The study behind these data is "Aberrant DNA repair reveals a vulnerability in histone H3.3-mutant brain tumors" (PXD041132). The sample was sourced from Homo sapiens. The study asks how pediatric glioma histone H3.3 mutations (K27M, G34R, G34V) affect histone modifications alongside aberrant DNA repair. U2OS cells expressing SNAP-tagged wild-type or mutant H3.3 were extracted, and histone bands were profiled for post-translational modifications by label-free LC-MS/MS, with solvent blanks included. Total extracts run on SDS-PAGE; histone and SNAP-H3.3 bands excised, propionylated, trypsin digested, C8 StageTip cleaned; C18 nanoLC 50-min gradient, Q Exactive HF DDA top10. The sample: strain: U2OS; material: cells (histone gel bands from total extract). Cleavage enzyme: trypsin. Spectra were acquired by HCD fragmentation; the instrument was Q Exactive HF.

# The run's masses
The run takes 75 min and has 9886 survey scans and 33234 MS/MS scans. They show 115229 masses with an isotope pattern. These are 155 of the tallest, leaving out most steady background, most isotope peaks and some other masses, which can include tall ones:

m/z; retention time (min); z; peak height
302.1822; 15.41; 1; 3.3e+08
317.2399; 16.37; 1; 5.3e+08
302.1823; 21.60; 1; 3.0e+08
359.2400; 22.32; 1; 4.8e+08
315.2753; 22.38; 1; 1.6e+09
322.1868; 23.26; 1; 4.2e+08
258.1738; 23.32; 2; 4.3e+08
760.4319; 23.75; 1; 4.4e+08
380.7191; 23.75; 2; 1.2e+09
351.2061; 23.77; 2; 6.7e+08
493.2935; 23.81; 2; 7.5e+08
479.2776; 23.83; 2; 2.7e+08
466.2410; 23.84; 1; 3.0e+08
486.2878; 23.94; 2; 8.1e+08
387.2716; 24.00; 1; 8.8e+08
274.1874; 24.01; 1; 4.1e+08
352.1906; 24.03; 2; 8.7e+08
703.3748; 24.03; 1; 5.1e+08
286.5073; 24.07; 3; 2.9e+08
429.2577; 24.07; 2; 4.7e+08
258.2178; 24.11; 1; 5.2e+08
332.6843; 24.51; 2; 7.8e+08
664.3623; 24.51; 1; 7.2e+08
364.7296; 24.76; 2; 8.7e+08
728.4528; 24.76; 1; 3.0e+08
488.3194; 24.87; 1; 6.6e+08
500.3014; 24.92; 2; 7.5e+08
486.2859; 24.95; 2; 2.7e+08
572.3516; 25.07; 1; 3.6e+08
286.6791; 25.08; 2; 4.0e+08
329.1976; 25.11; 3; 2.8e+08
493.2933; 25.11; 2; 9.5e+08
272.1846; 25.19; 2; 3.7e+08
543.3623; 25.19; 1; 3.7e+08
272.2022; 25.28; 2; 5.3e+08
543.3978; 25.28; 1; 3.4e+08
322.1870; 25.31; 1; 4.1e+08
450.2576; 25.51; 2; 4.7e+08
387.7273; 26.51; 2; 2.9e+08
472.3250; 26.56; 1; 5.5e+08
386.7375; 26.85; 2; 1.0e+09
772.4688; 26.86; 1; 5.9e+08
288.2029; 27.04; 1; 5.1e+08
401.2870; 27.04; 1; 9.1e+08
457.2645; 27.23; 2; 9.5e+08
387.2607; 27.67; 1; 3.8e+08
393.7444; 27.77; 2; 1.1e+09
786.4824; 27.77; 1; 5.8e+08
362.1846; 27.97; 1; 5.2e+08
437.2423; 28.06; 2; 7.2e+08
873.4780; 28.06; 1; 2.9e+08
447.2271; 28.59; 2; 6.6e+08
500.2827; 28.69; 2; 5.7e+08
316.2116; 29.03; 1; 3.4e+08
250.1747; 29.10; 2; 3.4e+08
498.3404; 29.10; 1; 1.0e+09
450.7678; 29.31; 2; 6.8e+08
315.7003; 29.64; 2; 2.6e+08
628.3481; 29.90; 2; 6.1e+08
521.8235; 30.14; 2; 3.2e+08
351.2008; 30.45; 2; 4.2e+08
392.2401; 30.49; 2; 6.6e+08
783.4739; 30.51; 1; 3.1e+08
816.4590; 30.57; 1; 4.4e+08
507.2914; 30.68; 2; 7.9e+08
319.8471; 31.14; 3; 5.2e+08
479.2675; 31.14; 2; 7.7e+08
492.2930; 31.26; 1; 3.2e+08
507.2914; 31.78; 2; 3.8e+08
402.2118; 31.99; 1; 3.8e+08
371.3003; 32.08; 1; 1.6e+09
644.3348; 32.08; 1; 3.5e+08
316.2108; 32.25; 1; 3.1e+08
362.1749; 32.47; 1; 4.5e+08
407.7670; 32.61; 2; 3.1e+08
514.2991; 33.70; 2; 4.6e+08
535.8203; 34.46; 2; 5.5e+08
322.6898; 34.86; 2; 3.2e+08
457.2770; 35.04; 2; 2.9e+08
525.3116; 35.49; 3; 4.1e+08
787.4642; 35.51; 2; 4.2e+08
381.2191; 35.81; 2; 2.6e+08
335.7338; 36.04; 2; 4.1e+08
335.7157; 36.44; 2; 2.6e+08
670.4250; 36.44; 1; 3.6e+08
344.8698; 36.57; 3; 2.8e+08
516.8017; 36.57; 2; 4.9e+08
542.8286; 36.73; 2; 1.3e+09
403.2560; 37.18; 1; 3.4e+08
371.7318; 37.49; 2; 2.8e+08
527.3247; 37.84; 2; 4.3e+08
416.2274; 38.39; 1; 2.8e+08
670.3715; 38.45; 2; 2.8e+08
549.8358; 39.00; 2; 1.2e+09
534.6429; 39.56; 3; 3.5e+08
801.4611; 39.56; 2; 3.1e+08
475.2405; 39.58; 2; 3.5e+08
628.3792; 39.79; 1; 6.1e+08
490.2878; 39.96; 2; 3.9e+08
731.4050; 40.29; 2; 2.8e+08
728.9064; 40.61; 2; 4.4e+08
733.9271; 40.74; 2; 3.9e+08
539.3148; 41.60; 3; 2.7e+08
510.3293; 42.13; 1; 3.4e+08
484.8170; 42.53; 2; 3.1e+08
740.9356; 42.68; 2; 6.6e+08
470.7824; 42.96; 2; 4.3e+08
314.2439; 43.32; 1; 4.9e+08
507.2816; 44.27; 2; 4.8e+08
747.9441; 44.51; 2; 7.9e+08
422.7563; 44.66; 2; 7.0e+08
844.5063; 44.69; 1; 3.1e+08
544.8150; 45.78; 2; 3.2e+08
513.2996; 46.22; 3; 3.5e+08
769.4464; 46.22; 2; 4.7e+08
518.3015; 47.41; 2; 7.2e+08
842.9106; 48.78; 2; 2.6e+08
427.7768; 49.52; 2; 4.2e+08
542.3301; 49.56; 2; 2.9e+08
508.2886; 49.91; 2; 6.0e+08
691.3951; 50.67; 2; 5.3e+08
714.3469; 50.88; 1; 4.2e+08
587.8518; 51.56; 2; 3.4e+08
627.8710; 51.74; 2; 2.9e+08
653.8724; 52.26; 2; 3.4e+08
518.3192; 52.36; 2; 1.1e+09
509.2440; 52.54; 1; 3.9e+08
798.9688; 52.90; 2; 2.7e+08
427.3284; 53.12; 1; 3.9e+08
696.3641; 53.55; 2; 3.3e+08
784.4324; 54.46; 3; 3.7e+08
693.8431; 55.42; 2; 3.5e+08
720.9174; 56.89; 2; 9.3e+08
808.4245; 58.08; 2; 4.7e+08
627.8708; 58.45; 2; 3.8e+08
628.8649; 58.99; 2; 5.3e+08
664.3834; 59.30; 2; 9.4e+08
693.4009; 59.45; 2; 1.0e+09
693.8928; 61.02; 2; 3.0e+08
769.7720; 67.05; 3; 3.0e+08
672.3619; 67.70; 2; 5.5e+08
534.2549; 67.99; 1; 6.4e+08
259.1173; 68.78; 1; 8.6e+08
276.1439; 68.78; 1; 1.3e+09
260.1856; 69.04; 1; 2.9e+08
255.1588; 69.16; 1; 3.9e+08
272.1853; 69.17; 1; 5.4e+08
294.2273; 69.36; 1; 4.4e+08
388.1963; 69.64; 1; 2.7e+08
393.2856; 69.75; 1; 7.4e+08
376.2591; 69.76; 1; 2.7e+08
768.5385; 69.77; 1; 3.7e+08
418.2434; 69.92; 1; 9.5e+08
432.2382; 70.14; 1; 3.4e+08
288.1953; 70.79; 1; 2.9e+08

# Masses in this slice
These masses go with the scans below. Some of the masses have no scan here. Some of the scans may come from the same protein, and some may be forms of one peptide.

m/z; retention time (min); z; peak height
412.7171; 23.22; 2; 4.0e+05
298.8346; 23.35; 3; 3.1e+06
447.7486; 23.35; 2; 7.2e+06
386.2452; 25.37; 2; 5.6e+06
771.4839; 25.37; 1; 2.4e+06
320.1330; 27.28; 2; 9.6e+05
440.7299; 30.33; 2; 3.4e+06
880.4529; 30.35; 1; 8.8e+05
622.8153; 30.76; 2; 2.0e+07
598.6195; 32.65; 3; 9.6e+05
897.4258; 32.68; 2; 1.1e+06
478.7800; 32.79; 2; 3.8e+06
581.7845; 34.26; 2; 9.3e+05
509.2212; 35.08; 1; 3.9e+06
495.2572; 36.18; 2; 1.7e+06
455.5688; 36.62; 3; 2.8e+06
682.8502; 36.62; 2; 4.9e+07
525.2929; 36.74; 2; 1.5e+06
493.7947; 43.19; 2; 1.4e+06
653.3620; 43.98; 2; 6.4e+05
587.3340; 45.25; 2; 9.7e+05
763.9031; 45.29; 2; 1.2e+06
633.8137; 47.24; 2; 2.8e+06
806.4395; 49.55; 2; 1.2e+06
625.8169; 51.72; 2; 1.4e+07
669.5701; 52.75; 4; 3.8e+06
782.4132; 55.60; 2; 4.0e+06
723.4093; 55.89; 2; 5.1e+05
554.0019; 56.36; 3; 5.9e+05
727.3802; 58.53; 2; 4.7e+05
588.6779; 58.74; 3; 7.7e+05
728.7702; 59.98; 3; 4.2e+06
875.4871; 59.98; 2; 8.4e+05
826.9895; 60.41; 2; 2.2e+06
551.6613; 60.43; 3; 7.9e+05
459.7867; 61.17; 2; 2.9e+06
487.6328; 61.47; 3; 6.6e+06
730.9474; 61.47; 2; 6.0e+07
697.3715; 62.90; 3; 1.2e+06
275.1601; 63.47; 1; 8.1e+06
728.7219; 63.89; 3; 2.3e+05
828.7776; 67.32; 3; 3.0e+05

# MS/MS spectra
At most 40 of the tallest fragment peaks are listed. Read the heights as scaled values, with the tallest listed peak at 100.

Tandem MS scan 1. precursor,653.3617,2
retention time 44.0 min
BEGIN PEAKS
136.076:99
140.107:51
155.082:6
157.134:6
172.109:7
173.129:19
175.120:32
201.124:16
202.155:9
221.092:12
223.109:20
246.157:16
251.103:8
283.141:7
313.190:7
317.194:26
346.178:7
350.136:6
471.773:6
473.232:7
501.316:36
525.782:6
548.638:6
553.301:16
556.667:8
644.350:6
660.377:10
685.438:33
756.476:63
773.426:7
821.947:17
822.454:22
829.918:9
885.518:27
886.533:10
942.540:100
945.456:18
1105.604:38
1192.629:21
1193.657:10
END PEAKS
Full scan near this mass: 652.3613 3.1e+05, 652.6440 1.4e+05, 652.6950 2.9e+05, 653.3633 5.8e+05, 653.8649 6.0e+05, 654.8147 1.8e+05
Peak assignments: 175.120: y1 +R, 246.157: y2 +A, 317.194: y3 +A, 501.316: y4 +K[Propionyl], 685.438: y5 +K[Propionyl], 756.476: y6 +A, 885.518: y7 +E, 942.540: y8 +G, 471.773: y8^2+, 1105.604: y9 +Y, 553.301: y9^2+, 1192.629: y10 +S, 201.124: b2 +LS, 346.178: b3-H2O, 173.129: a2, 221.092: internal-YG, 223.109: internal-SY-CO, 251.103: internal-SY, 350.136: internal-YGE, 136.076: immonium Y
Call: LSYGEAK[Propionyl]K[Propionyl]AAR
Probability: 90%
Protein: Double-stranded RNA-specific adenosine deaminase (ADAR, P55265)

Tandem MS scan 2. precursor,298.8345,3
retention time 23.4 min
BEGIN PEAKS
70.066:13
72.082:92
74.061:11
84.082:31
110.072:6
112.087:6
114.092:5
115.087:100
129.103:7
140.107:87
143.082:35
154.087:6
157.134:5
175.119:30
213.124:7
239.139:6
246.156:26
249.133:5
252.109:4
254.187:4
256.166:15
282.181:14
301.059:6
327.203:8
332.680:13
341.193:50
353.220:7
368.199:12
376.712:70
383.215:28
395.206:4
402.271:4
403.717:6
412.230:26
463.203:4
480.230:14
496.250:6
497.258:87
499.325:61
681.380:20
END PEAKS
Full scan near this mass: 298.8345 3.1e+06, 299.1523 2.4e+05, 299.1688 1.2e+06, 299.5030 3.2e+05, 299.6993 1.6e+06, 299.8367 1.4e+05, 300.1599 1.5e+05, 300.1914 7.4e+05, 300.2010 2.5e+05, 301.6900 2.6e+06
Peak assignments: 175.119: y1 +R, 246.156: y2 +A, 383.215: y3 +H, 497.258: y4 +N, 249.133: y4^2+, 681.380: y5 +K[Propionyl], 341.193: y5^2+, 376.712: y6^2+ +A, 412.230: y7^2+ +A, 143.082: b2 +AA, 480.230: y4-NH3, 332.680: y5-NH3^2+, 368.199: y6-NH3^2+, 403.717: y7-NH3^2+, 115.087: a2, 252.109: internal-NH, 256.166: internal-AK[Propionyl], 327.203: internal-AAK[Propionyl], 110.072: immonium H, 112.087: immonium R-NH3
Call: AAAK[Propionyl]NHAR
Probability: 90%
Protein: Bifunctional purine biosynthesis protein ATIC (ATIC, P31939)

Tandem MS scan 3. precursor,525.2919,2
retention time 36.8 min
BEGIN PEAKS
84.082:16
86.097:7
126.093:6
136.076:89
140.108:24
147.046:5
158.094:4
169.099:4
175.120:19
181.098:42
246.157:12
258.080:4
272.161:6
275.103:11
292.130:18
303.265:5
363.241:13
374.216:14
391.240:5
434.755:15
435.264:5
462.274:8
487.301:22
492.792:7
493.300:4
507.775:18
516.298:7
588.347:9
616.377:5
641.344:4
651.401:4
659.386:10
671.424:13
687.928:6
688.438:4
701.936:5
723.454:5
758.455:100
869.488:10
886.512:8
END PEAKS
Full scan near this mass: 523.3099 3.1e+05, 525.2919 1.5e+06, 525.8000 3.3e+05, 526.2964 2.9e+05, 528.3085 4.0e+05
Peak assignments: 175.120: y1 +R, 246.157: y2 +A, 374.216: y3 +Q, 487.301: y4 +L, 671.424: y5 +K[Propionyl], 758.455: y6 +S, 886.512: y7 +Q, 292.130: b2 +YQ, 158.094: y1-NH3, 869.488: y7-NH3, 434.755: y7-H2O^2+, 275.103: b2-NH3, 272.161: internal-SK[Propionyl], 86.097: immonium L/I, 136.076: immonium Y
Call: YQSK[Propionyl]LQAR
Probability: 90%
Protein: Nucleoporin NUP35 (NUP35, Q8NFH5)

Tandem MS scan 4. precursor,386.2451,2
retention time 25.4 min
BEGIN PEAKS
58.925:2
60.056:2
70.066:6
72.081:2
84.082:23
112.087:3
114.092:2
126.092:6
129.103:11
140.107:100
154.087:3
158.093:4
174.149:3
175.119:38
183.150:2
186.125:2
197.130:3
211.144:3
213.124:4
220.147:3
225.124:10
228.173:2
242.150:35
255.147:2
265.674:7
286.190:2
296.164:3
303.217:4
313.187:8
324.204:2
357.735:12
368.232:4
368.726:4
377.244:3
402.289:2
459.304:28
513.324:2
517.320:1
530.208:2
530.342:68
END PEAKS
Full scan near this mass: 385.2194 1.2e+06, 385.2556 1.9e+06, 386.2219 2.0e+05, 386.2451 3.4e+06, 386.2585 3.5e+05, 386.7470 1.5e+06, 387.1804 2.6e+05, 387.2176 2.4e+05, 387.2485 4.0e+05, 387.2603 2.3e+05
Peak assignments: 175.119: y1 +R, 303.217: y2 +K, 402.289: y3 +V, 459.304: y4 +G, 530.342: y5 +A, 265.674: y5^2+, 357.735: y6^2+ +K[Propionyl], 242.150: b2 +GK[Propionyl], 313.187: b3 +A, 158.093: y1-NH3, 286.190: y2-NH3, 225.124: b2-NH3, 296.164: b3-NH3, 377.244: parent-H2O^2+, 228.173: internal-VK, 72.081: immonium V, 84.082: immonium K-NH3, 112.087: immonium R-NH3
Call: GK[Propionyl]AGVKR
Probability: 90%
Protein: Heterogeneous nuclear ribonucleoproteins C1/C2 (HNRNPC, P07910)

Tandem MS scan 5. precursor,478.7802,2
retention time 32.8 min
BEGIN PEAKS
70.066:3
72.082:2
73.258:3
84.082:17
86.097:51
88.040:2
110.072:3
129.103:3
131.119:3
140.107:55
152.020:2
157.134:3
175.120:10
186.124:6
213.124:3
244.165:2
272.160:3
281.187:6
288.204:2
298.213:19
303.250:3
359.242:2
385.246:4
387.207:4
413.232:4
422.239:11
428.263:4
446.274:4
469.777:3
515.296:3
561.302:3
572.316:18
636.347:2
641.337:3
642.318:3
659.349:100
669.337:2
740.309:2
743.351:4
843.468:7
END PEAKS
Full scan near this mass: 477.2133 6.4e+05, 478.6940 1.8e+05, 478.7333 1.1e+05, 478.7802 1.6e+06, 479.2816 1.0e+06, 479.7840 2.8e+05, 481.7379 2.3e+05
Peak assignments: 175.120: y1 +R, 428.263: y4 +GPV, 515.296: y5 +S, 572.316: y6 +G, 659.349: y7 +S, 843.468: y8 +K[Propionyl], 422.239: y8^2+, 298.213: b2 +LK[Propionyl], 385.246: b3 +S, 641.337: y7-H2O, 642.318: y7-NH3, 413.232: y8-H2O^2+, 281.187: b2-NH3, 213.124: b4-NH3^2+, 469.777: parent-H2O^2+, 244.165: internal-K[Propionyl]S-CO, 272.160: internal-K[Propionyl]S, 70.066: immonium P, 72.082: immonium V, 86.097: immonium L/I
Call: LK[Propionyl]SGSGPVR
Probability: 90%
Protein: Nucleoplasmin-3 (NPM3, O75607)

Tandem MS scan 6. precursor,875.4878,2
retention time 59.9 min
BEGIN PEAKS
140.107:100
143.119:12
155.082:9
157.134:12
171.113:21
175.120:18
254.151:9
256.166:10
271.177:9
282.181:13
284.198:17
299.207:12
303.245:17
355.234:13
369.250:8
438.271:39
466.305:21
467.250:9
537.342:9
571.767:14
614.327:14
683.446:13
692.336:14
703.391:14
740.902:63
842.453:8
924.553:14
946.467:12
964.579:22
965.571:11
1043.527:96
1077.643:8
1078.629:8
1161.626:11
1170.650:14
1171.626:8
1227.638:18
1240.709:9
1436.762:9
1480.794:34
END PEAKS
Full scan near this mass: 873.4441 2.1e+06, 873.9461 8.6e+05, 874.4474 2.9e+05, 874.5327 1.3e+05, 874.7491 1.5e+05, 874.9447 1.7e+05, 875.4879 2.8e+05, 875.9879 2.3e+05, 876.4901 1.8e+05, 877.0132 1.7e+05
Peak assignments: 175.120: y1 +R, 703.391: y6, 1043.527: y9 +PQD, 614.327: y10^2+ +K[Propionyl], 1480.794: y13 +PGV, 740.902: y13^2+, 171.113: b2 +AV, 143.119: a2, 254.151: internal-VPG, 438.271: internal-PGVK[Propionyl]
Call: AVVPGVK[Propionyl]PQDWISAAR
Probability: 40%
Protein: Endoplasmic reticulum membrane protein complex subunit 7 (EMC7, Q9NPA0), if the peptide is right

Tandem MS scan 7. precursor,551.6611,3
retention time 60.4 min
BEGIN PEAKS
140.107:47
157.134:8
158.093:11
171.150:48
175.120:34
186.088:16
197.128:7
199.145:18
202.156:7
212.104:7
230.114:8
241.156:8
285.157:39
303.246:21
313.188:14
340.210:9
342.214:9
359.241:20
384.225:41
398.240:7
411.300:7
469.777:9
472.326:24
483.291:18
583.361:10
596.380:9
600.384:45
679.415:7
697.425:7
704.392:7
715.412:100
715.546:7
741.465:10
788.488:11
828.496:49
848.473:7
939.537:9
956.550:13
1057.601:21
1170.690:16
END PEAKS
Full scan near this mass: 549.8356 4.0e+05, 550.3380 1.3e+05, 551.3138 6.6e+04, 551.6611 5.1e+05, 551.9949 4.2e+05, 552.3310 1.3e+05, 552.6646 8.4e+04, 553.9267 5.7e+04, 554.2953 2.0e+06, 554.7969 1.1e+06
Peak assignments: 175.120: y1 +R, 359.241: y2 +K[Propionyl], 472.326: y3 +I, 600.384: y4 +Q, 715.412: y5 +D, 828.496: y6 +I, 956.550: y7 +Q, 1057.601: y8 +T, 1170.690: y9 +L, 199.145: b2 +VV, 313.188: b3 +N, 384.225: b4 +A, 483.291: b5 +V, 596.380: b6 +L, 697.425: b7 +T, 158.093: y1-NH3, 342.214: y2-NH3, 583.361: y4-NH3, 939.537: y7-NH3, 469.777: y7-H2O^2+, 679.415: b7-H2O, 171.150: a2, 186.088: internal-NA, 212.104: internal-TQ-H2O, 230.114: internal-TQ, 285.157: internal-VNA, 398.240: internal-NAVL
Call: VVNAVLTQIDQIK[Propionyl]R
Probability: 90%
Protein: Pachytene checkpoint protein 2 homolog (TRIP13, Q15645)

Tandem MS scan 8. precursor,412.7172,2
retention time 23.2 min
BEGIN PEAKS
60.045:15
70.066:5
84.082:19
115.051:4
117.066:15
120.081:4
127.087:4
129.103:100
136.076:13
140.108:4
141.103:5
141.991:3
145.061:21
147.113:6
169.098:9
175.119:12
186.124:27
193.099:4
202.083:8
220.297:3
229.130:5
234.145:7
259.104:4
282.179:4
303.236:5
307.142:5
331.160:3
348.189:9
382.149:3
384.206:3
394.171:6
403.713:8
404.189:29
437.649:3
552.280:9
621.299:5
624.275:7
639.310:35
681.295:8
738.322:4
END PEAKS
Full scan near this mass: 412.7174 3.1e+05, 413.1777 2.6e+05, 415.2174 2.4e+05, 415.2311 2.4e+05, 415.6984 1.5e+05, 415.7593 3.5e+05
Peak assignments: 147.113: y1 +K, 234.145: y2 +S, 348.189: y3 +N, 552.280: y5 +GF, 639.310: y6 +S, 384.206: y7^2+ +K, 186.124: b2 +GK, 129.103: y1-H2O, 331.160: y3-NH3, 621.299: y6-H2O, 169.098: b2-NH3, 403.713: parent-H2O^2+, 60.045: immonium S, 84.082: immonium K-NH3, 120.081: immonium F
Call: GKSGFNSK
Probability: 99%
Protein: Heterogeneous nuclear ribonucleoproteins C1/C2 (HNRNPC, P07910) (or a close relative)

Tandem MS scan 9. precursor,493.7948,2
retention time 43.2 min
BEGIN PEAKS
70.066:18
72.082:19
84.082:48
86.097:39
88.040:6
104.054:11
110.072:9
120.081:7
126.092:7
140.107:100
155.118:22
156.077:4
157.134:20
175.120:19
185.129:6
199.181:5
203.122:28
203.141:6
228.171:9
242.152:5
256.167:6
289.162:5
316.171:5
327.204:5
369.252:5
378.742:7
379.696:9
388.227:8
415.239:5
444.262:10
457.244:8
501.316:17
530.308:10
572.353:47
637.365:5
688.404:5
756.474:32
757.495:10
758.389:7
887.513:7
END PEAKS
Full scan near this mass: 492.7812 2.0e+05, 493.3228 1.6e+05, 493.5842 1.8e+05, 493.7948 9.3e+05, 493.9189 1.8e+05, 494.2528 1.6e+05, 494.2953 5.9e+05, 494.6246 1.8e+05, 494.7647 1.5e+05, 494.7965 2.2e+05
Peak assignments: 175.120: y1 +R, 289.162: y2 +N, 388.227: y3 +V, 501.316: y4 +L, 572.353: y5 +A, 756.474: y6 +K[Propionyl], 378.742: y6^2+, 887.513: y7 +M, 444.262: y7^2+, 415.239: b3 +VMK[Propionyl], 203.122: a2, 157.134: internal-AL-CO, 185.129: internal-AL, 228.171: internal-K[Propionyl]A-CO, 256.167: internal-K[Propionyl]A, 316.171: internal-MK[Propionyl], 327.204: internal-LVN, 369.252: internal-K[Propionyl]AL, 72.082: immonium V, 86.097: immonium L/I, 104.054: immonium M
Call: VMK[Propionyl]ALVNR
Probability: 90%
Protein: FACT complex subunit SSRP1 (SSRP1, Q08945)

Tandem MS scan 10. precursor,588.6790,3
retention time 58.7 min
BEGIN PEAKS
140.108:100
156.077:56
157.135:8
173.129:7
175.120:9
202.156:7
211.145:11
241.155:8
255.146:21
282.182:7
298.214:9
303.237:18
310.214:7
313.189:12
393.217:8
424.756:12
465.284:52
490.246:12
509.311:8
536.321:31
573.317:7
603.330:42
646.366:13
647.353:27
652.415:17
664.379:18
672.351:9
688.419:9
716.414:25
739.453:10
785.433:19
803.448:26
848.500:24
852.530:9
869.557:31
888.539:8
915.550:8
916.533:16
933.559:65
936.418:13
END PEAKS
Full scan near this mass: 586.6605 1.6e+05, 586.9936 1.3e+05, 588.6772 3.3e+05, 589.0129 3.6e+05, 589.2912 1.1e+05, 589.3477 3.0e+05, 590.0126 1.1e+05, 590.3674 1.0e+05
Peak assignments: 156.077: y1 +H, 255.146: y2 +V, 465.284: y4 +PL, 536.321: y5 +A, 664.379: y6 +Q, 848.500: y7 +K[Propionyl], 424.756: y7^2+, 490.246: b4, 603.330: b5 +L, 716.414: b6 +I, 803.448: b7 +S, 916.533: b8 +L, 647.353: y6-NH3, 652.415: b6-CH4SO, 739.453: b7-CH4SO, 785.433: b7-H2O, 852.530: b8-CH4SO, 688.419: a6, 888.539: a8, 211.145: internal-PL, 282.182: internal-APL, 298.214: internal-LK[Propionyl], 310.214: internal-PLV, 313.189: internal-K[Propionyl]Q
Call: M[Oxidation]RSVLISLK[Propionyl]QAPLVH
Probability: 90%
Protein: Clathrin light chain A (CLTA, P09496)

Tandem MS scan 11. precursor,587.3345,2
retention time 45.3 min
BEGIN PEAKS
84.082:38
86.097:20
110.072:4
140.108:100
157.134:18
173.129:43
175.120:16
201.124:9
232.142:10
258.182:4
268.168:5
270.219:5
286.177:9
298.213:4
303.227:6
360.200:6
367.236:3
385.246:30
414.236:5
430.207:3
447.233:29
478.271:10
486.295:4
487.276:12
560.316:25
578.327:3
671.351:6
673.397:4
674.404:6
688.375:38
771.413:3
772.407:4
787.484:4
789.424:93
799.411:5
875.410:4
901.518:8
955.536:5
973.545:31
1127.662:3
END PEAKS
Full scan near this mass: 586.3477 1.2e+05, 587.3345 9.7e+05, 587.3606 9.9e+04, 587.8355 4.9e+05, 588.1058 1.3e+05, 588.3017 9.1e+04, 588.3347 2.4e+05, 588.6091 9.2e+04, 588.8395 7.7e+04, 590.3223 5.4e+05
Peak assignments: 175.120: y1 +R, 232.142: y2 +G, 360.200: y3 +Q, 447.233: y4 +S, 560.316: y5 +L, 688.375: y6 +Q, 789.424: y7 +T, 973.545: y8 +K[Propionyl], 487.276: y8^2+, 201.124: b2 +SL, 385.246: b3 +K[Propionyl], 486.295: b4 +T, 430.207: y4-NH3, 671.351: y6-NH3, 771.413: y7-H2O, 955.536: y8-H2O, 478.271: y8-H2O^2+, 367.236: b3-H2O, 173.129: a2, 578.327: parent-H2O^2+, 258.182: internal-K[Propionyl]T-CO, 268.168: internal-K[Propionyl]T-H2O, 270.219: internal-LK[Propionyl]-CO, 286.177: internal-K[Propionyl]T, 298.213: internal-LK[Propionyl], 414.236: internal-K[Propionyl]TQ, 86.097: immonium L/I
Call: SLK[Propionyl]TQLSQGR
Probability: 90%
Protein: Protein LSM14 homolog A (LSM14A, Q8ND56)

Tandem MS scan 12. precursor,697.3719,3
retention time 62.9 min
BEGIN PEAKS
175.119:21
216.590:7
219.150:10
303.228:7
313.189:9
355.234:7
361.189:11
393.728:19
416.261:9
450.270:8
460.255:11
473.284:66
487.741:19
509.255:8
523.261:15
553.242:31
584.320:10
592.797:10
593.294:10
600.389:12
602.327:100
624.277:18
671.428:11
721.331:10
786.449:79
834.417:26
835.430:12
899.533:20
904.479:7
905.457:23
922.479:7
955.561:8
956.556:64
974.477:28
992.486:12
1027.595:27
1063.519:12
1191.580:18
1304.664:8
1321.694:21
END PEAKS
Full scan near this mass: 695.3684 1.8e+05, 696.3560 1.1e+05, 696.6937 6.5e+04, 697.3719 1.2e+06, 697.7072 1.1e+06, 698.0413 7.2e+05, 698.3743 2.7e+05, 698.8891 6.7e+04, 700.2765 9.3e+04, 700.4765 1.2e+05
Peak assignments: 175.119: y1 +R, 416.261: y3 +GK[Propionyl], 473.284: y4 +G, 602.327: y5 +E, 786.449: y6 +K[Propionyl], 393.728: y6^2+, 899.533: y7 +L, 450.270: y7^2+, 956.556: y8 +G, 1027.595: y9 +A, 509.255: b5, 624.277: b6 +D, 721.331: b7 +P, 834.417: b8 +L, 905.457: b9 +A, 992.486: b10 +S, 1063.519: b11 +A, 1191.580: b13 +AG, 1304.664: b14 +L, 584.320: y5-H2O, 974.477: b10-H2O, 313.189: internal-AAGL, 355.234: internal-GLK[Propionyl], 553.242: internal-PGPWD
Call: APGPWDPLASAAGLK[Propionyl]EGGK[Propionyl]R
Probability: 90%
Protein: DnaJ homolog subfamily B member 6 (DNAJB6, O75190)

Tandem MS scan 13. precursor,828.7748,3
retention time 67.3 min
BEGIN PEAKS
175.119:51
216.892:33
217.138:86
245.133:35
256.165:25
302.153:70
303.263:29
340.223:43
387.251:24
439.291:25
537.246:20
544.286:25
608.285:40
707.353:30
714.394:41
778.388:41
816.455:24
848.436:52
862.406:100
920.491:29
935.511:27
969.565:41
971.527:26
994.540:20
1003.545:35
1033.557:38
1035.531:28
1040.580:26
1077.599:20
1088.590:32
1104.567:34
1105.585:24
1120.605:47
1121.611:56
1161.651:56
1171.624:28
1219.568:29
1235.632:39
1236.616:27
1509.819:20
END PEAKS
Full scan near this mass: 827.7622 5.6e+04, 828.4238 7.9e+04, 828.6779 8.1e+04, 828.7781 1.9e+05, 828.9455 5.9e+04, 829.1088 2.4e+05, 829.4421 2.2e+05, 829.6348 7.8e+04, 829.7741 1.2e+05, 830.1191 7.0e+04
Peak assignments: 175.119: y1 +R, 537.246: y4 +NTM[Oxidation], 608.285: y5 +A, 707.353: y6 +V, 778.388: y7 +A, 1033.557: y9 +AK[Propionyl], 1235.632: y11 +MA, 935.511: y16^2+, 1120.605: y20^2+, 245.133: b2 +LM, 302.153: b3 +G, 544.286: b5 +LE, 714.394: y7-CH4SO, 1171.624: y11-CH4SO, 217.138: a2, 256.165: internal-AK[Propionyl]
Call: LMGLEALK[Propionyl]SHIMAAK[Propionyl]AVANTM[Oxidation]R
Probability: 90%
Protein: T-complex protein 1 subunit epsilon (CCT5, P48643)

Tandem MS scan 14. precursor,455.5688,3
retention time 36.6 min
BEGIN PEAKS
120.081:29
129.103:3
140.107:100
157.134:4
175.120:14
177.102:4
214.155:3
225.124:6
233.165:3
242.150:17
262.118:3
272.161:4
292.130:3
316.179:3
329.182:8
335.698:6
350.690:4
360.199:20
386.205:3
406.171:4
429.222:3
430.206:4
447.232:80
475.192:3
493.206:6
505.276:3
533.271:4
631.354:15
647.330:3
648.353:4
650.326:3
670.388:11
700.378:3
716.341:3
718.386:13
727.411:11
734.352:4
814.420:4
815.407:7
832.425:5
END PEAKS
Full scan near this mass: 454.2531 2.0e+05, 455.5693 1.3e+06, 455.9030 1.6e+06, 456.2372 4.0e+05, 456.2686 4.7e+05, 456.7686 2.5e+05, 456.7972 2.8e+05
Peak assignments: 175.120: y1 +R, 360.199: y3 +GQ, 447.232: y4 +S, 631.354: y5 +K[Propionyl], 316.179: y5^2+, 718.386: y6 +S, 832.425: y7 +N, 242.150: b2 +GK[Propionyl], 329.182: b3 +S, 386.205: b4 +G, 533.271: b5 +F, 734.352: b7 +NS, 429.222: y4-H2O, 430.206: y4-NH3, 700.378: y6-H2O, 350.690: y6-H2O^2+, 814.420: y7-H2O, 815.407: y7-NH3, 225.124: b2-NH3, 716.341: b7-H2O, 214.155: a2, 505.276: a5, 262.118: internal-FN, 272.161: internal-K[Propionyl]S, 292.130: internal-SGF, 406.171: internal-SGFN, 120.081: immonium F
Call: GK[Propionyl]SGFNSK[Propionyl]SGQR
Probability: 90%
Protein: Heterogeneous nuclear ribonucleoproteins C1/C2 (HNRNPC, P07910)

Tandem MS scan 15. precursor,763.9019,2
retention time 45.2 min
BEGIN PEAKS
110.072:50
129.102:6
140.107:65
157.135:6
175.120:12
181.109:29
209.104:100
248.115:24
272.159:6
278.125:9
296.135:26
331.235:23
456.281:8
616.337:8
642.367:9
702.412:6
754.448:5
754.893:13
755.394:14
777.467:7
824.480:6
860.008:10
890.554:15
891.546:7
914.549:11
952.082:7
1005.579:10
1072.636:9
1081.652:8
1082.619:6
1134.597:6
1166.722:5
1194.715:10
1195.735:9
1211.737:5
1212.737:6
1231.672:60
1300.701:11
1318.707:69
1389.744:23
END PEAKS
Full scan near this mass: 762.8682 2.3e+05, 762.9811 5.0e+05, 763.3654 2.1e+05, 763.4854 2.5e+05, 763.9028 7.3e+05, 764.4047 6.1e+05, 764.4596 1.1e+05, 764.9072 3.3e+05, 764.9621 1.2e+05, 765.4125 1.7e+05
Peak assignments: 175.120: y1 +R, 777.467: y5, 890.554: y6 +I, 1005.579: y7 +D, 1231.672: y9 +PE, 616.337: y9^2+, 1318.707: y10 +S, 1389.744: y11 +A, 209.104: b2 +HA, 296.135: b3 +S, 1300.701: y10-H2O, 278.125: b3-H2O, 181.109: a2, 754.893: parent-H2O^2+, 755.394: parent-NH3^2+, 110.072: immonium H
Call: HASPEDIK[Propionyl]K[Propionyl]AYR
Probability: 90%
Protein: DnaJ homolog subfamily B member 6 (DNAJB6, O75190)

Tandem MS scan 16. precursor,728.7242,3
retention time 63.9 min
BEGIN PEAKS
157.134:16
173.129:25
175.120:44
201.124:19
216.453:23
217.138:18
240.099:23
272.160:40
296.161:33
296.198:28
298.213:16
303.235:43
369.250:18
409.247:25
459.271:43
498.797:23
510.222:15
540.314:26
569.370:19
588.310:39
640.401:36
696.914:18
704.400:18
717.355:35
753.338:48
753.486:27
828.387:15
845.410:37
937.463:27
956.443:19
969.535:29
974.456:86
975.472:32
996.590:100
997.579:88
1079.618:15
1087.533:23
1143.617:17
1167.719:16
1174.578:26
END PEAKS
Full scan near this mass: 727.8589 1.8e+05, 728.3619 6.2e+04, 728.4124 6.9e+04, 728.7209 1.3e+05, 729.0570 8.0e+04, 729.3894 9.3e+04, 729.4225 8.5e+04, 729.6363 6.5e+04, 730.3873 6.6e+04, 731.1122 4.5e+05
Peak assignments: 175.120: y1 +R, 459.271: y4 +GLN, 588.310: y5 +E, 717.355: y6 +E, 845.410: y7 +Q, 974.456: y8 +E, 1087.533: y9 +I, 1174.578: y10 +S, 272.160: b2 +SK[Propionyl], 569.370: b4 +LK[Propionyl], 640.401: b5 +A, 753.486: b6 +I, 828.387: y7-NH3, 956.443: y8-H2O, 1079.618: b9-H2O, 540.314: b9-H2O^2+, 173.129: internal-SI-CO, 201.124: internal-SI, 298.213: internal-K[Propionyl]L, 369.250: internal-LK[Propionyl]A
Call: SK[Propionyl]LK[Propionyl]AIEQSIEQEEGLNR
Probability: 90%
Protein: Syntaxin-1B (STX1B, P61266)

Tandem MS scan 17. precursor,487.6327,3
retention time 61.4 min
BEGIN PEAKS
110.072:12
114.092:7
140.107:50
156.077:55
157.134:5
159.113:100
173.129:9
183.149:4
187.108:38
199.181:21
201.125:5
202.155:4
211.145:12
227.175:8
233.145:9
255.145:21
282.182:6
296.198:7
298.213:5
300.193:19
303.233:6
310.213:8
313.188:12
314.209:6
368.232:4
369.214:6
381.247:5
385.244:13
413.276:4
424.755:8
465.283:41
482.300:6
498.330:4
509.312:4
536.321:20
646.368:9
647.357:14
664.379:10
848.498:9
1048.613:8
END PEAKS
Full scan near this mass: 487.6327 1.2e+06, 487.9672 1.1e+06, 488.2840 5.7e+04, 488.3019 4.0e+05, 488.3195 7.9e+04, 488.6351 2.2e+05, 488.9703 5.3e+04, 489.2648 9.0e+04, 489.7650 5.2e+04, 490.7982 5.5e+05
Against scan 10, this peptide measures about 303.14 Da lighter. Shared peaks include that scan's y1, y2, y4, y5, y6, y7 and y7^2+. Shifted by that mass: scan 10's b4 to 187.108 (b2 here), b5 to 300.193 (b3 here), b6 to 413.276 (b4 here).
Peak assignments: 156.077: y1 +H, 255.145: y2 +V, 368.232: y3 +L, 465.283: y4 +P, 233.145: y4^2+, 536.321: y5 +A, 664.379: y6 +Q, 848.498: y7 +K[Propionyl], 424.755: y7^2+, 1048.613: y9 +SL, 187.108: b2 +SV, 300.193: b3 +L, 413.276: b4 +I, 647.357: y6-NH3, 282.182: b3-H2O, 482.300: b5-H2O, 159.113: a2, 173.129: internal-IS-CO, 183.149: internal-PL-CO, 199.181: internal-LI-CO, 201.125: internal-IS, 211.145: internal-PL, 227.175: internal-LI, 296.198: internal-LIS-H2O, 298.213: internal-LK[Propionyl], 310.213: internal-PLV, 313.188: internal-K[Propionyl]Q, 314.209: internal-LIS, 385.244: internal-SLK[Propionyl], 498.330: internal-ISLK[Propionyl], 110.072: immonium H
Call: SVLISLK[Propionyl]QAPLVH
Probability: 90%
Protein: Clathrin light chain A (CLTA, P09496)

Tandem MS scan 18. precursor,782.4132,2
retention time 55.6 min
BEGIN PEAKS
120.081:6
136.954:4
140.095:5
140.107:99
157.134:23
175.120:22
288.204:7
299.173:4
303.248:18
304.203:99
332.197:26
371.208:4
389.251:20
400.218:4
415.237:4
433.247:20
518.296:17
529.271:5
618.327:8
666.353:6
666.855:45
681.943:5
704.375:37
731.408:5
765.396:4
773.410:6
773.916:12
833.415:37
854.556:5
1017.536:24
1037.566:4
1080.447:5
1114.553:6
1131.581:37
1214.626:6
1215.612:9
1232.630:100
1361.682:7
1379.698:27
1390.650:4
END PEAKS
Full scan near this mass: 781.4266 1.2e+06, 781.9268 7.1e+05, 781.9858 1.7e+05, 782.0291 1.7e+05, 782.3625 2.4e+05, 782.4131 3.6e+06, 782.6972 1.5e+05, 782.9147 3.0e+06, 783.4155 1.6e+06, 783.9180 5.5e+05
Peak assignments: 175.120: y1 +R, 288.204: y2 +I, 389.251: y3 +T, 518.296: y4 +E, 704.375: y5 +W, 833.415: y6 +E, 1017.536: y7 +K[Propionyl], 1131.581: y8 +N, 1232.630: y9 +T, 1379.698: y10 +F, 332.197: b2 +K[Propionyl]F, 433.247: b3 +T, 731.408: b5 +NK[Propionyl], 1114.553: y8-NH3, 1214.626: y9-H2O, 1215.612: y9-NH3, 1361.682: y10-H2O, 415.237: b3-H2O, 157.134: a1, 304.203: a2, 773.410: parent-H2O^2+, 299.173: internal-NK[Propionyl], 400.218: internal-TNK[Propionyl], 120.081: immonium F, 773.916: parent-H2O^2+ 13C
Call: K[Propionyl]FTNK[Propionyl]EWETIR
Probability: 90%
Protein: L-aminoadipate-semialdehyde dehydrogenase-phosphopantetheinyl transferase (AASDHPPT, Q9NRN7)

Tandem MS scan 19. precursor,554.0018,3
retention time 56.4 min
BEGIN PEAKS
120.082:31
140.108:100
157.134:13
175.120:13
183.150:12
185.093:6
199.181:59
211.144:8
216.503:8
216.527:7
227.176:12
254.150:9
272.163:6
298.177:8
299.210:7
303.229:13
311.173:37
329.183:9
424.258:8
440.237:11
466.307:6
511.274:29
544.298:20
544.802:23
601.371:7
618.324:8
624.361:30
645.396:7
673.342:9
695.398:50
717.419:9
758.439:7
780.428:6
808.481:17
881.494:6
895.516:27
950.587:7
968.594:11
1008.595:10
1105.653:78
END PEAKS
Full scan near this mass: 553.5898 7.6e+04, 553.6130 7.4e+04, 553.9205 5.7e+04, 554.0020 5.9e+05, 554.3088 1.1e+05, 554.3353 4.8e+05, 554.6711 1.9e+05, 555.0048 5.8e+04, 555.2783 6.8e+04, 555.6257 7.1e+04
Peak assignments: 440.237: y3 +QRH, 511.274: y4 +A, 624.361: y5 +L, 695.398: y6 +A, 808.481: y7 +I, 895.516: y8 +S, 1008.595: y9 +L, 1105.653: y10 +P, 645.396: y11^2+ +K[Propionyl], 717.419: y13^2+ +GS, 227.176: b2 +IL, 199.181: a2, 183.150: internal-PL-CO, 211.144: internal-PL, 254.150: internal-SK[Propionyl]-H2O, 272.163: internal-SK[Propionyl], 298.177: internal-PLS, 311.173: internal-GSK[Propionyl]-H2O, 329.183: internal-GSK[Propionyl]
Call: ILGSK[Propionyl]PLSIALAQRH
Probability: 90%
Protein: Polyadenylate-binding protein 4-like (PABPC4L, P0CB38)

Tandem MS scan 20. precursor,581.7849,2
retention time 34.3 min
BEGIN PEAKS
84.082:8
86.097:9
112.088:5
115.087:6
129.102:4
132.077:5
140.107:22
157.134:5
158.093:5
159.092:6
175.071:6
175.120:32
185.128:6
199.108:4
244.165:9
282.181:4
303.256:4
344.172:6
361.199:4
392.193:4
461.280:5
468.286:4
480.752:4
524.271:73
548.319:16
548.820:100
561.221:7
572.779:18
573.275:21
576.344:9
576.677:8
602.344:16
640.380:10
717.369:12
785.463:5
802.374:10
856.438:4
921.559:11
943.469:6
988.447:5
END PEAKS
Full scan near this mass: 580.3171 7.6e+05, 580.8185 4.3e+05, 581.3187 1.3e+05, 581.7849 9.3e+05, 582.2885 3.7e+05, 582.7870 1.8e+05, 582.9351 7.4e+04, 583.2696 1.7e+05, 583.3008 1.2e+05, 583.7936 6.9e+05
Peak assignments: 175.120: y1 +R, 361.199: y2 +W, 602.344: y4 +GK[Propionyl], 717.369: y5 +D, 480.752: y7^2+ +SR, 524.271: y8^2+ +S, 561.221: b5, 802.374: b7 +GK[Propionyl], 988.447: b8 +W, 158.093: y1-NH3, 344.172: y2-NH3, 856.438: y6-NH3, 943.469: y7-NH3, 175.071: a2, 572.779: parent-H2O^2+, 573.275: parent-NH3^2+, 112.088: immonium R-NH3, 159.092: immonium W
Call: DSSRDGK[Propionyl]WR
Probability: 90%
Protein: RNA-binding protein 7 (RBM7, Q9Y580)

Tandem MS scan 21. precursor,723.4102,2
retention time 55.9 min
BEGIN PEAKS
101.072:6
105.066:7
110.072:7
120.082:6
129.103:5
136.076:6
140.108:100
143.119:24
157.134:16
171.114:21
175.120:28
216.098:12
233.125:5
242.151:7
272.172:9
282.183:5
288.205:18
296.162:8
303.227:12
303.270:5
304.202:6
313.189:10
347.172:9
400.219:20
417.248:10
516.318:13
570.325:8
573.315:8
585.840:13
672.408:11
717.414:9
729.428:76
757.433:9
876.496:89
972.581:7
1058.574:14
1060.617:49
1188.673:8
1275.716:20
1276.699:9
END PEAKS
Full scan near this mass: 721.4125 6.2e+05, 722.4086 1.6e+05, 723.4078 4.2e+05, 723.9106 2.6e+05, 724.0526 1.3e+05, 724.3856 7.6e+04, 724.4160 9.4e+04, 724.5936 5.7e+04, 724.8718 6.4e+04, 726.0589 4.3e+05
Peak assignments: 175.120: y1 +R, 288.205: y2 +L, 417.248: y3 +E, 516.318: y4 +V, 672.408: y6 +GV, 729.428: y7 +G, 876.496: y8 +F, 1060.617: y9 +K[Propionyl], 1188.673: y10 +Q, 1275.716: y11 +S, 171.114: b2 +AV, 570.325: b5 +SQK[Propionyl], 400.219: y3-NH3, 585.840: y10-H2O^2+, 143.119: a2, 216.098: internal-SQ, 313.189: internal-QK[Propionyl], 101.072: immonium Q, 120.082: immonium F
Call: AVSQK[Propionyl]FGGVVELR
Probability: 90%
Protein: Ribose-5-phosphate isomerase (RPIA, P49247)

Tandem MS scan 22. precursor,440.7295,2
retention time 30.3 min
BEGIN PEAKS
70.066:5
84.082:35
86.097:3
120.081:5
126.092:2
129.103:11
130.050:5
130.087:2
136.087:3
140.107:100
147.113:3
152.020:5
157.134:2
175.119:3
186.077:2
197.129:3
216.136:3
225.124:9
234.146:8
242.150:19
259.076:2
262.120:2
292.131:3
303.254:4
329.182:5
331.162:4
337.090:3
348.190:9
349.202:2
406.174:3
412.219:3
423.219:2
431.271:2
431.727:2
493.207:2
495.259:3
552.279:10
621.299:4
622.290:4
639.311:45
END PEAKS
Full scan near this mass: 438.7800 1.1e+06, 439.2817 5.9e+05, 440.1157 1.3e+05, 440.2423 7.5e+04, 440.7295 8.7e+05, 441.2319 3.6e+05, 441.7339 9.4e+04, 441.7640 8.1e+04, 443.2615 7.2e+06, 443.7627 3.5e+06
Relative to scan 8, the neutral mass is about 56.02 Da heavier. Recurring here: scan 8's y1, y2, y3, y5 and y6. Shifted by that mass, divided by the ion's charge: that scan's b2 to 242.150, y7^2+ to 412.219.
Peak assignments: 147.113: y1 +K, 234.146: y2 +S, 348.190: y3 +N, 495.259: y4 +F, 552.279: y5 +G, 639.311: y6 +S, 412.219: y7^2+ +K[Propionyl], 242.150: b2 +GK[Propionyl], 329.182: b3 +S, 129.103: y1-H2O, 130.087: y1-NH3, 216.136: y2-H2O, 331.162: y3-NH3, 621.299: y6-H2O, 622.290: y6-NH3, 225.124: b2-NH3, 431.727: parent-H2O^2+, 262.120: internal-FN, 292.131: internal-SGF, 406.174: internal-SGFN, 84.082: immonium K-NH3, 120.081: immonium F
Call: GK[Propionyl]SGFNSK
Probability: 90%
Protein: Heterogeneous nuclear ribonucleoproteins C1/C2 (HNRNPC, P07910) (or a close relative)

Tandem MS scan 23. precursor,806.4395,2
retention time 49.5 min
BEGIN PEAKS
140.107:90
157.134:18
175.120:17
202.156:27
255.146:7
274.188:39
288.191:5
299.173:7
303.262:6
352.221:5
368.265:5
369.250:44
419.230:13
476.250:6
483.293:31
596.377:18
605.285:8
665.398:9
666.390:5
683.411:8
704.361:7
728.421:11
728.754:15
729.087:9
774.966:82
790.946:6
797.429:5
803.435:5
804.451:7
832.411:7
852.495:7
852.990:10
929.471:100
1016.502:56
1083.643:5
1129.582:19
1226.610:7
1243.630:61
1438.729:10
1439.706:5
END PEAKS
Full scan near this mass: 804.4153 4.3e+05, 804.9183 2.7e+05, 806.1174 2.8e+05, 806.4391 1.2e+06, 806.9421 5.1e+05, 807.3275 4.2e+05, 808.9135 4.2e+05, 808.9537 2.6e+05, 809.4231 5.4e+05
Peak assignments: 175.120: y1 +R, 274.188: y2 +V, 476.250: y4 +SD, 605.285: y5 +E, 704.361: y6 +V, 832.411: y8 +GA, 929.471: y9 +P, 1016.502: y10 +S, 1129.582: y11 +L, 1243.630: y12 +N, 369.250: b2 +K[Propionyl]K[Propionyl], 483.293: b3 +N, 596.377: b4 +L, 683.411: b5 +S, 1226.610: y12-NH3, 352.221: b2-NH3, 665.398: b5-H2O, 666.390: b5-NH3, 157.134: a1, 797.429: parent-H2O^2+, 299.173: internal-K[Propionyl]N
Call: K[Propionyl]K[Propionyl]NLSPGAVESDVR
Probability: 85%
Protein: Coatomer subunit alpha (COPA, P53621)

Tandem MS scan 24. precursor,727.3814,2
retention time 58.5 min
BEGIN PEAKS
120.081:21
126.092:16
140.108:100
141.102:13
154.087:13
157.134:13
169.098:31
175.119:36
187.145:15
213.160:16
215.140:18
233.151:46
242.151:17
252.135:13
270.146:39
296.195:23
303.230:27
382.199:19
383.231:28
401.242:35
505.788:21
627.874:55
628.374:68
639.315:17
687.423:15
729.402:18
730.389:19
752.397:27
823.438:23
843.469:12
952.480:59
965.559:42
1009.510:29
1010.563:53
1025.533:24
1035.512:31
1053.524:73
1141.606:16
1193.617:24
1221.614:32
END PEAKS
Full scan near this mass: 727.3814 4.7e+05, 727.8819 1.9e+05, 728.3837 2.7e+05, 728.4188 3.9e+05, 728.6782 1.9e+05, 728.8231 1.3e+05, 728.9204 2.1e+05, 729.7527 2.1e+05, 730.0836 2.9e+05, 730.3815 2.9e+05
Peak assignments: 233.151: y2 +TI, 401.242: y4 +PA, 639.315: b5, 752.397: b6 +I, 823.438: b7 +A, 952.480: b8 +E, 1053.524: b9 +T, 1221.614: b11 +PA, 215.140: y2-H2O, 383.231: y4-H2O, 1035.512: b9-H2O, 1025.533: a9, 1193.617: a11, 252.135: internal-TPA-H2O, 270.146: internal-TPA
Call: [Gln->pyro-Glu]-QRLEEIAETPATI
Probability: 99%
Protein: Ras association domain-containing protein 2 (RASSF2, P50749)

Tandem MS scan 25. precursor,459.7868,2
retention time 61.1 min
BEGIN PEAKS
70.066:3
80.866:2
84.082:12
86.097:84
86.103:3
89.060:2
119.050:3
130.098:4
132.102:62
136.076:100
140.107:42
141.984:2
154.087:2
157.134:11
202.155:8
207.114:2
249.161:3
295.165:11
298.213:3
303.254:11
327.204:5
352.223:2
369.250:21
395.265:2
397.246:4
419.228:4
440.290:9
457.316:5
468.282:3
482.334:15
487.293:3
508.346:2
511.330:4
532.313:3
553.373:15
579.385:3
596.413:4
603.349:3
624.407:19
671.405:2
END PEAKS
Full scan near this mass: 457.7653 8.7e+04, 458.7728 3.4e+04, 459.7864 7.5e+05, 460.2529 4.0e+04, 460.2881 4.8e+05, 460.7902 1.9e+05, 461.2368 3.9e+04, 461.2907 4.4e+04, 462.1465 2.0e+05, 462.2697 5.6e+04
Peak assignments: 132.102: y1 +I, 295.165: y2 +Y, 369.250: b2 +K[Propionyl]K[Propionyl], 482.334: b3 +L, 553.373: b4 +A, 624.407: b5 +A, 419.228: y4-H2O, 352.223: b2-NH3, 157.134: a1, 596.413: a5, 298.213: internal-K[Propionyl]L, 440.290: internal-K[Propionyl]LAA, 86.097: immonium L/I, 136.076: immonium Y
Call: K[Propionyl]K[Propionyl]LAAYI
Probability: 85%
Other contenders: [Propionyl]-KK[Propionyl]LAAYI - 5%
Protein: Pachytene checkpoint protein 2 homolog (TRIP13, Q15645)

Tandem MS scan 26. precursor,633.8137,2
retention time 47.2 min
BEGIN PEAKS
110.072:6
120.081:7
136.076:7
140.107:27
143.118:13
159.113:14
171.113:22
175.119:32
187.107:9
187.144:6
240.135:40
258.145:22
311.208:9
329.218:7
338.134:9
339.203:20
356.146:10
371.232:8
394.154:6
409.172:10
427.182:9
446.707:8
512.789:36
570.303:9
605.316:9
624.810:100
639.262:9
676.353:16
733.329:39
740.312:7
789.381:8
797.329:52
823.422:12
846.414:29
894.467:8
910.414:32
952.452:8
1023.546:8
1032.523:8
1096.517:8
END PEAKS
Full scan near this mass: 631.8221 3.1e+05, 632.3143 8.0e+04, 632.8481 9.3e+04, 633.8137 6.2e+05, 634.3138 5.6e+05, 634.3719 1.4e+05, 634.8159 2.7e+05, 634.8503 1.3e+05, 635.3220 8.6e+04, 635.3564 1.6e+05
Peak assignments: 175.119: y1 +R, 639.262: y5, 740.312: y6 +T, 797.329: y7 +G, 910.414: y8 +L, 1096.517: y10 +SV, 171.113: b2 +VA, 258.145: b3 +S, 733.329: y7-CH4SO, 846.414: y8-CH4SO, 446.707: y8-H2O^2+, 1032.523: y10-CH4SO, 240.135: b3-H2O, 339.203: b4-H2O, 143.118: a2, 624.810: parent-H2O^2+, 159.113: internal-SV-CO, 187.107: internal-SV, 371.232: internal-ASVL
Call: VASVLGTM[Oxidation]EMGR
Probability: 50%
Other contenders: VASVLGTMEM[Oxidation]GR - 45%
Protein: Aflatoxin B1 aldehyde reductase member 2 (AKR7A2, O43488)

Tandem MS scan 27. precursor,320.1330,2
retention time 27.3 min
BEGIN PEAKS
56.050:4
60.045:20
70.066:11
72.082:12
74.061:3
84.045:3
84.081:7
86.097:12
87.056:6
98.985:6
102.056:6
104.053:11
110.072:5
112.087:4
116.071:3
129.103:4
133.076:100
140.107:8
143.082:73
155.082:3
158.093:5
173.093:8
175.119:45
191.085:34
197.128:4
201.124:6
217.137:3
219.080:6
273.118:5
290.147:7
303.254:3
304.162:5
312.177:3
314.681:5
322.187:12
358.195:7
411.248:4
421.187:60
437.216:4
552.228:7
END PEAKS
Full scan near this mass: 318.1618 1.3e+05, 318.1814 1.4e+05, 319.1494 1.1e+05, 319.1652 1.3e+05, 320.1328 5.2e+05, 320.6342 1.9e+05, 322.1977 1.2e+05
Peak assignments: no assignments
Call: no confident match

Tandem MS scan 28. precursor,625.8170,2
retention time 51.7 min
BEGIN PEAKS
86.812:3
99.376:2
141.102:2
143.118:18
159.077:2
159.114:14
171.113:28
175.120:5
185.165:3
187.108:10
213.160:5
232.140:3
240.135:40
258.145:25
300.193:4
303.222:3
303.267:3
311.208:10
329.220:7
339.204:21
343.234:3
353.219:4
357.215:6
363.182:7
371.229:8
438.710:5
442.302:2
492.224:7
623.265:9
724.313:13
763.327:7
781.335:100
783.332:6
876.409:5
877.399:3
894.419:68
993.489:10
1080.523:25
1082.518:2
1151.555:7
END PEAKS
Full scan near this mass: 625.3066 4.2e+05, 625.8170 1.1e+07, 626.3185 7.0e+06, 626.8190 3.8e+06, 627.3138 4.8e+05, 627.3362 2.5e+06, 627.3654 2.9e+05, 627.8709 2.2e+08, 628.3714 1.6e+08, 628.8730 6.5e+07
Peak assignments: 175.120: y1 +R, 232.140: y2 +G, 363.182: y3 +M, 492.224: y4 +E, 623.265: y5 +M, 724.313: y6 +T, 781.335: y7 +G, 894.419: y8 +L, 993.489: y9 +V, 1080.523: y10 +S, 1151.555: y11 +A, 171.113: b2 +VA, 258.145: b3 +S, 357.215: b4 +V, 763.327: y7-H2O, 876.409: y8-H2O, 877.399: y8-NH3, 438.710: y8-H2O^2+, 240.135: b3-H2O, 339.204: b4-H2O, 143.118: a2, 329.220: a4, 159.077: internal-AS, 159.114: internal-SV-CO, 185.165: internal-VL-CO, 187.108: internal-SV, 213.160: internal-VL, 300.193: internal-SVL, 371.229: internal-ASVL
Call: VASVLGTMEMGR
Probability: 99%
Protein: Aflatoxin B1 aldehyde reductase member 2 (AKR7A2, O43488)

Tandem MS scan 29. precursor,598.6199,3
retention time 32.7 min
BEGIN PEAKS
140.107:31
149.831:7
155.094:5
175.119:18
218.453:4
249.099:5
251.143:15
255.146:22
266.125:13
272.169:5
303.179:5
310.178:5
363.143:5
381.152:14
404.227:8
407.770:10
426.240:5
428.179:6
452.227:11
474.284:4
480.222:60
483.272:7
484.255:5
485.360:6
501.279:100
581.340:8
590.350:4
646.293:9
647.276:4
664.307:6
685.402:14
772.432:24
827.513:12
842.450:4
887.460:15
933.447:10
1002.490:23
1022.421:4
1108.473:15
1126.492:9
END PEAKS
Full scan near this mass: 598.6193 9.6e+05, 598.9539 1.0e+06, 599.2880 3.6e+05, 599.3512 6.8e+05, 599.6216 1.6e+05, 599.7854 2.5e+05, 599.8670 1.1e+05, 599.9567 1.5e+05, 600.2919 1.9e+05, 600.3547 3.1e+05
Peak assignments: 175.119: y1 +R, 303.179: y2 +Q, 404.227: y3 +T, 501.279: y4 +P, 251.143: y4^2+, 685.402: y5 +K[Propionyl], 772.432: y6 +S, 887.460: y7 +D, 1002.490: y8 +D, 266.125: b2 +HQ, 381.152: b3 +D, 480.222: b4 +V, 664.307: b6 +PS, 1022.421: b9 +QDD, 483.272: y4-H2O, 484.255: y4-NH3, 249.099: b2-NH3, 363.143: b3-H2O, 646.293: b6-H2O, 647.276: b6-NH3, 452.227: a4, 428.179: internal-PSQD
Call: HQDVPSQDDSK[Propionyl]PTQR
Probability: 90%
Protein: L-aminoadipate-semialdehyde dehydrogenase-phosphopantetheinyl transferase (AASDHPPT, Q9NRN7)

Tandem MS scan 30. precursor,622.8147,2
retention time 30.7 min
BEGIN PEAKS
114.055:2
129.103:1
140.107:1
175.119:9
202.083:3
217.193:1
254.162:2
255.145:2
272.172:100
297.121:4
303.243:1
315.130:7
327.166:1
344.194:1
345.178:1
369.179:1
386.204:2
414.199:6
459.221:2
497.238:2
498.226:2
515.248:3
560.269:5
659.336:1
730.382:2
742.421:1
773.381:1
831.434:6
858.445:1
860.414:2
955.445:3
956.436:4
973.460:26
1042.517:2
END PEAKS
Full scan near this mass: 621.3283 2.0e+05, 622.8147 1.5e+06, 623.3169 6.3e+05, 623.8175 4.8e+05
Peak assignments: 175.119: y1 +R, 272.172: y2 +P, 730.382: y6, 831.434: y7 +T, 114.055: b1 +[Acetyl]-A, 315.130: b3 +SN, 414.199: b4 +V, 515.248: b5 +T, 973.460: b9, 254.162: y2-H2O, 255.145: y2-NH3, 297.121: b3-H2O, 497.238: b5-H2O, 955.445: b9-H2O, 956.436: b9-NH3, 386.204: a4, 202.083: internal-SN, 327.166: internal-KTD-H2O, 344.194: internal-TNK, 345.178: internal-KTD, 459.221: internal-NKTD
Call: [Acetyl]-ASNVTNKTDPR
Probability: 99%
Protein: Heterogeneous nuclear ribonucleoproteins C1/C2 (HNRNPC, P07910)

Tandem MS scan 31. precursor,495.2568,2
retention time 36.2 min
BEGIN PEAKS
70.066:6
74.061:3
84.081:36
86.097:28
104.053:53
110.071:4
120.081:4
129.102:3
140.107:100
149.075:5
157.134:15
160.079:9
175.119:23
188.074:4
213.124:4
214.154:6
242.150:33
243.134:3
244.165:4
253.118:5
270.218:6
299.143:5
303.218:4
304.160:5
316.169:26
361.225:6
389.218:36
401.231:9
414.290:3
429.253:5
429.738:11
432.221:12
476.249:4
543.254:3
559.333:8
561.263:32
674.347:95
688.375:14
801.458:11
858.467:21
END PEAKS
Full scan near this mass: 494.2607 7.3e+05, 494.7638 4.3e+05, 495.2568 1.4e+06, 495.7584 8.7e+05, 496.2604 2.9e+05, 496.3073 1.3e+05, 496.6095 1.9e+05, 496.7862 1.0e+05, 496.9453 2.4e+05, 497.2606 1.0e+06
Peak assignments: 175.119: y1 +R, 304.160: y2 +E, 432.221: y3 +Q, 561.263: y4 +E, 674.347: y5 +L, 858.467: y6 +K[Propionyl], 429.738: y6^2+, 316.169: b2 +MK[Propionyl], 429.253: b3 +L, 543.254: y4-H2O, 299.143: b2-NH3, 243.134: internal-LE, 86.097: immonium L/I, 104.053: immonium M
Call: MK[Propionyl]LEQER
Probability: 90%
Protein: Arginine and glutamate-rich protein 1 (ARGLU1, Q9NWB6)

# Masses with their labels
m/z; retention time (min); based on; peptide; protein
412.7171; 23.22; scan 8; GKSGFNSK; HNRNPC (or a close relative)
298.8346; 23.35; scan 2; AAAK[Propionyl]NHAR; ATIC
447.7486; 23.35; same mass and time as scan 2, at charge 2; AAAK[Propionyl]NHAR; ATIC
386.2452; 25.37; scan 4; GK[Propionyl]AGVKR; HNRNPC
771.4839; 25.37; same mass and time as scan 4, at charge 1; GK[Propionyl]AGVKR; HNRNPC
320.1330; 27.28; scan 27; unassigned; -
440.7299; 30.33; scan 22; GK[Propionyl]SGFNSK; HNRNPC (or a close relative)
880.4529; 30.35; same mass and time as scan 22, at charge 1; GK[Propionyl]SGFNSK; HNRNPC (or a close relative)
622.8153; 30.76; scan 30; [Acetyl]-ASNVTNKTDPR; HNRNPC
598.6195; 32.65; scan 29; HQDVPSQDDSK[Propionyl]PTQR; AASDHPPT
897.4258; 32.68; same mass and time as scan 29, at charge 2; HQDVPSQDDSK[Propionyl]PTQR; AASDHPPT
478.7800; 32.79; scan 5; LK[Propionyl]SGSGPVR; NPM3
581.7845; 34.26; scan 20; DSSRDGK[Propionyl]WR; RBM7
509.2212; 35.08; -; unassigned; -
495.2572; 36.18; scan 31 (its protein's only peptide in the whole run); MK[Propionyl]LEQER; ARGLU1 (rests on one peptide)
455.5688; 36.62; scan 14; GK[Propionyl]SGFNSK[Propionyl]SGQR; HNRNPC
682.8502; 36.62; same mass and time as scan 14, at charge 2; GK[Propionyl]SGFNSK[Propionyl]SGQR; HNRNPC
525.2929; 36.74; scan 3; YQSK[Propionyl]LQAR; NUP35
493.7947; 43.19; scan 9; VMK[Propionyl]ALVNR; SSRP1
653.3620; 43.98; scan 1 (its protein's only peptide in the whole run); LSYGEAK[Propionyl]K[Propionyl]AAR; ADAR (rests on one peptide)
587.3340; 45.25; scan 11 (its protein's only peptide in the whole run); SLK[Propionyl]TQLSQGR; LSM14A (rests on one peptide)
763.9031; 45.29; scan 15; HASPEDIK[Propionyl]K[Propionyl]AYR; DNAJB6
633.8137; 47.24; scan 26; VASVLGTM[Oxidation]EMGR (site uncertain); AKR7A2
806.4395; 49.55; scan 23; K[Propionyl]K[Propionyl]NLSPGAVESDVR; COPA
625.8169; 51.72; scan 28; VASVLGTMEMGR; AKR7A2
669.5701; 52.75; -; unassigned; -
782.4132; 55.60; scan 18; K[Propionyl]FTNK[Propionyl]EWETIR; AASDHPPT
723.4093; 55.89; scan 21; AVSQK[Propionyl]FGGVVELR; RPIA
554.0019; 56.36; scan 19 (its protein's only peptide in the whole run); ILGSK[Propionyl]PLSIALAQRH; PABPC4L (rests on one peptide)
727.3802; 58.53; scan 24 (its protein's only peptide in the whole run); [Gln->pyro-Glu]-QRLEEIAETPATI; RASSF2 (rests on one peptide)
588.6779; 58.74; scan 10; M[Oxidation]RSVLISLK[Propionyl]QAPLVH; CLTA
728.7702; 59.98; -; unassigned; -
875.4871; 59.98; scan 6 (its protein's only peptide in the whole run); AVVPGVK[Propionyl]PQDWISAAR (only a guess); EMC7, if the peptide is right (rests on one peptide)
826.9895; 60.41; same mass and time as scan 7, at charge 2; VVNAVLTQIDQIK[Propionyl]R; TRIP13
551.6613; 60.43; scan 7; VVNAVLTQIDQIK[Propionyl]R; TRIP13
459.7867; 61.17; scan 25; K[Propionyl]K[Propionyl]LAAYI (site uncertain); TRIP13
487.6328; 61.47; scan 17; SVLISLK[Propionyl]QAPLVH; CLTA
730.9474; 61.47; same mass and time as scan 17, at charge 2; SVLISLK[Propionyl]QAPLVH; CLTA
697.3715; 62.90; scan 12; APGPWDPLASAAGLK[Propionyl]EGGK[Propionyl]R; DNAJB6
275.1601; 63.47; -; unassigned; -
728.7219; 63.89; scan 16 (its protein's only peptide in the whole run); SK[Propionyl]LK[Propionyl]AIEQSIEQEEGLNR; STX1B (rests on one peptide)
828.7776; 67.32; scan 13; LMGLEALK[Propionyl]SHIMAAK[Propionyl]AVANTM[Oxidation]R; CCT5

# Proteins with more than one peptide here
- Scans 4, 8, 14, 22 and 30: 4 peptides of Heterogeneous nuclear ribonucleoproteins C1/C2 (HNRNPC, P07910). These scans cover residues 2-12, 93-99 and 169-180 of its 306 residues. 1 of the peptides could also come from a close relative.
- Scans 7 and 25: 2 peptides of Pachytene checkpoint protein 2 homolog (TRIP13, Q15645). These scans cover residues 276-289 and 426-432 of its 432 residues.
- Scans 10 and 17: 2 peptides of Clathrin light chain A (CLTA, P09496). These scans cover residues 234-248 of its 248 residues.
- Scans 12 and 15: 2 peptides of DnaJ homolog subfamily B member 6 (DNAJB6, O75190). These scans cover residues 13-24 and 288-307 of its 326 residues.
- Scans 18 and 29: 2 peptides of L-aminoadipate-semialdehyde dehydrogenase-phosphopantetheinyl transferase (AASDHPPT, Q9NRN7). These scans cover residues 151-161 and 253-267 of its 309 residues.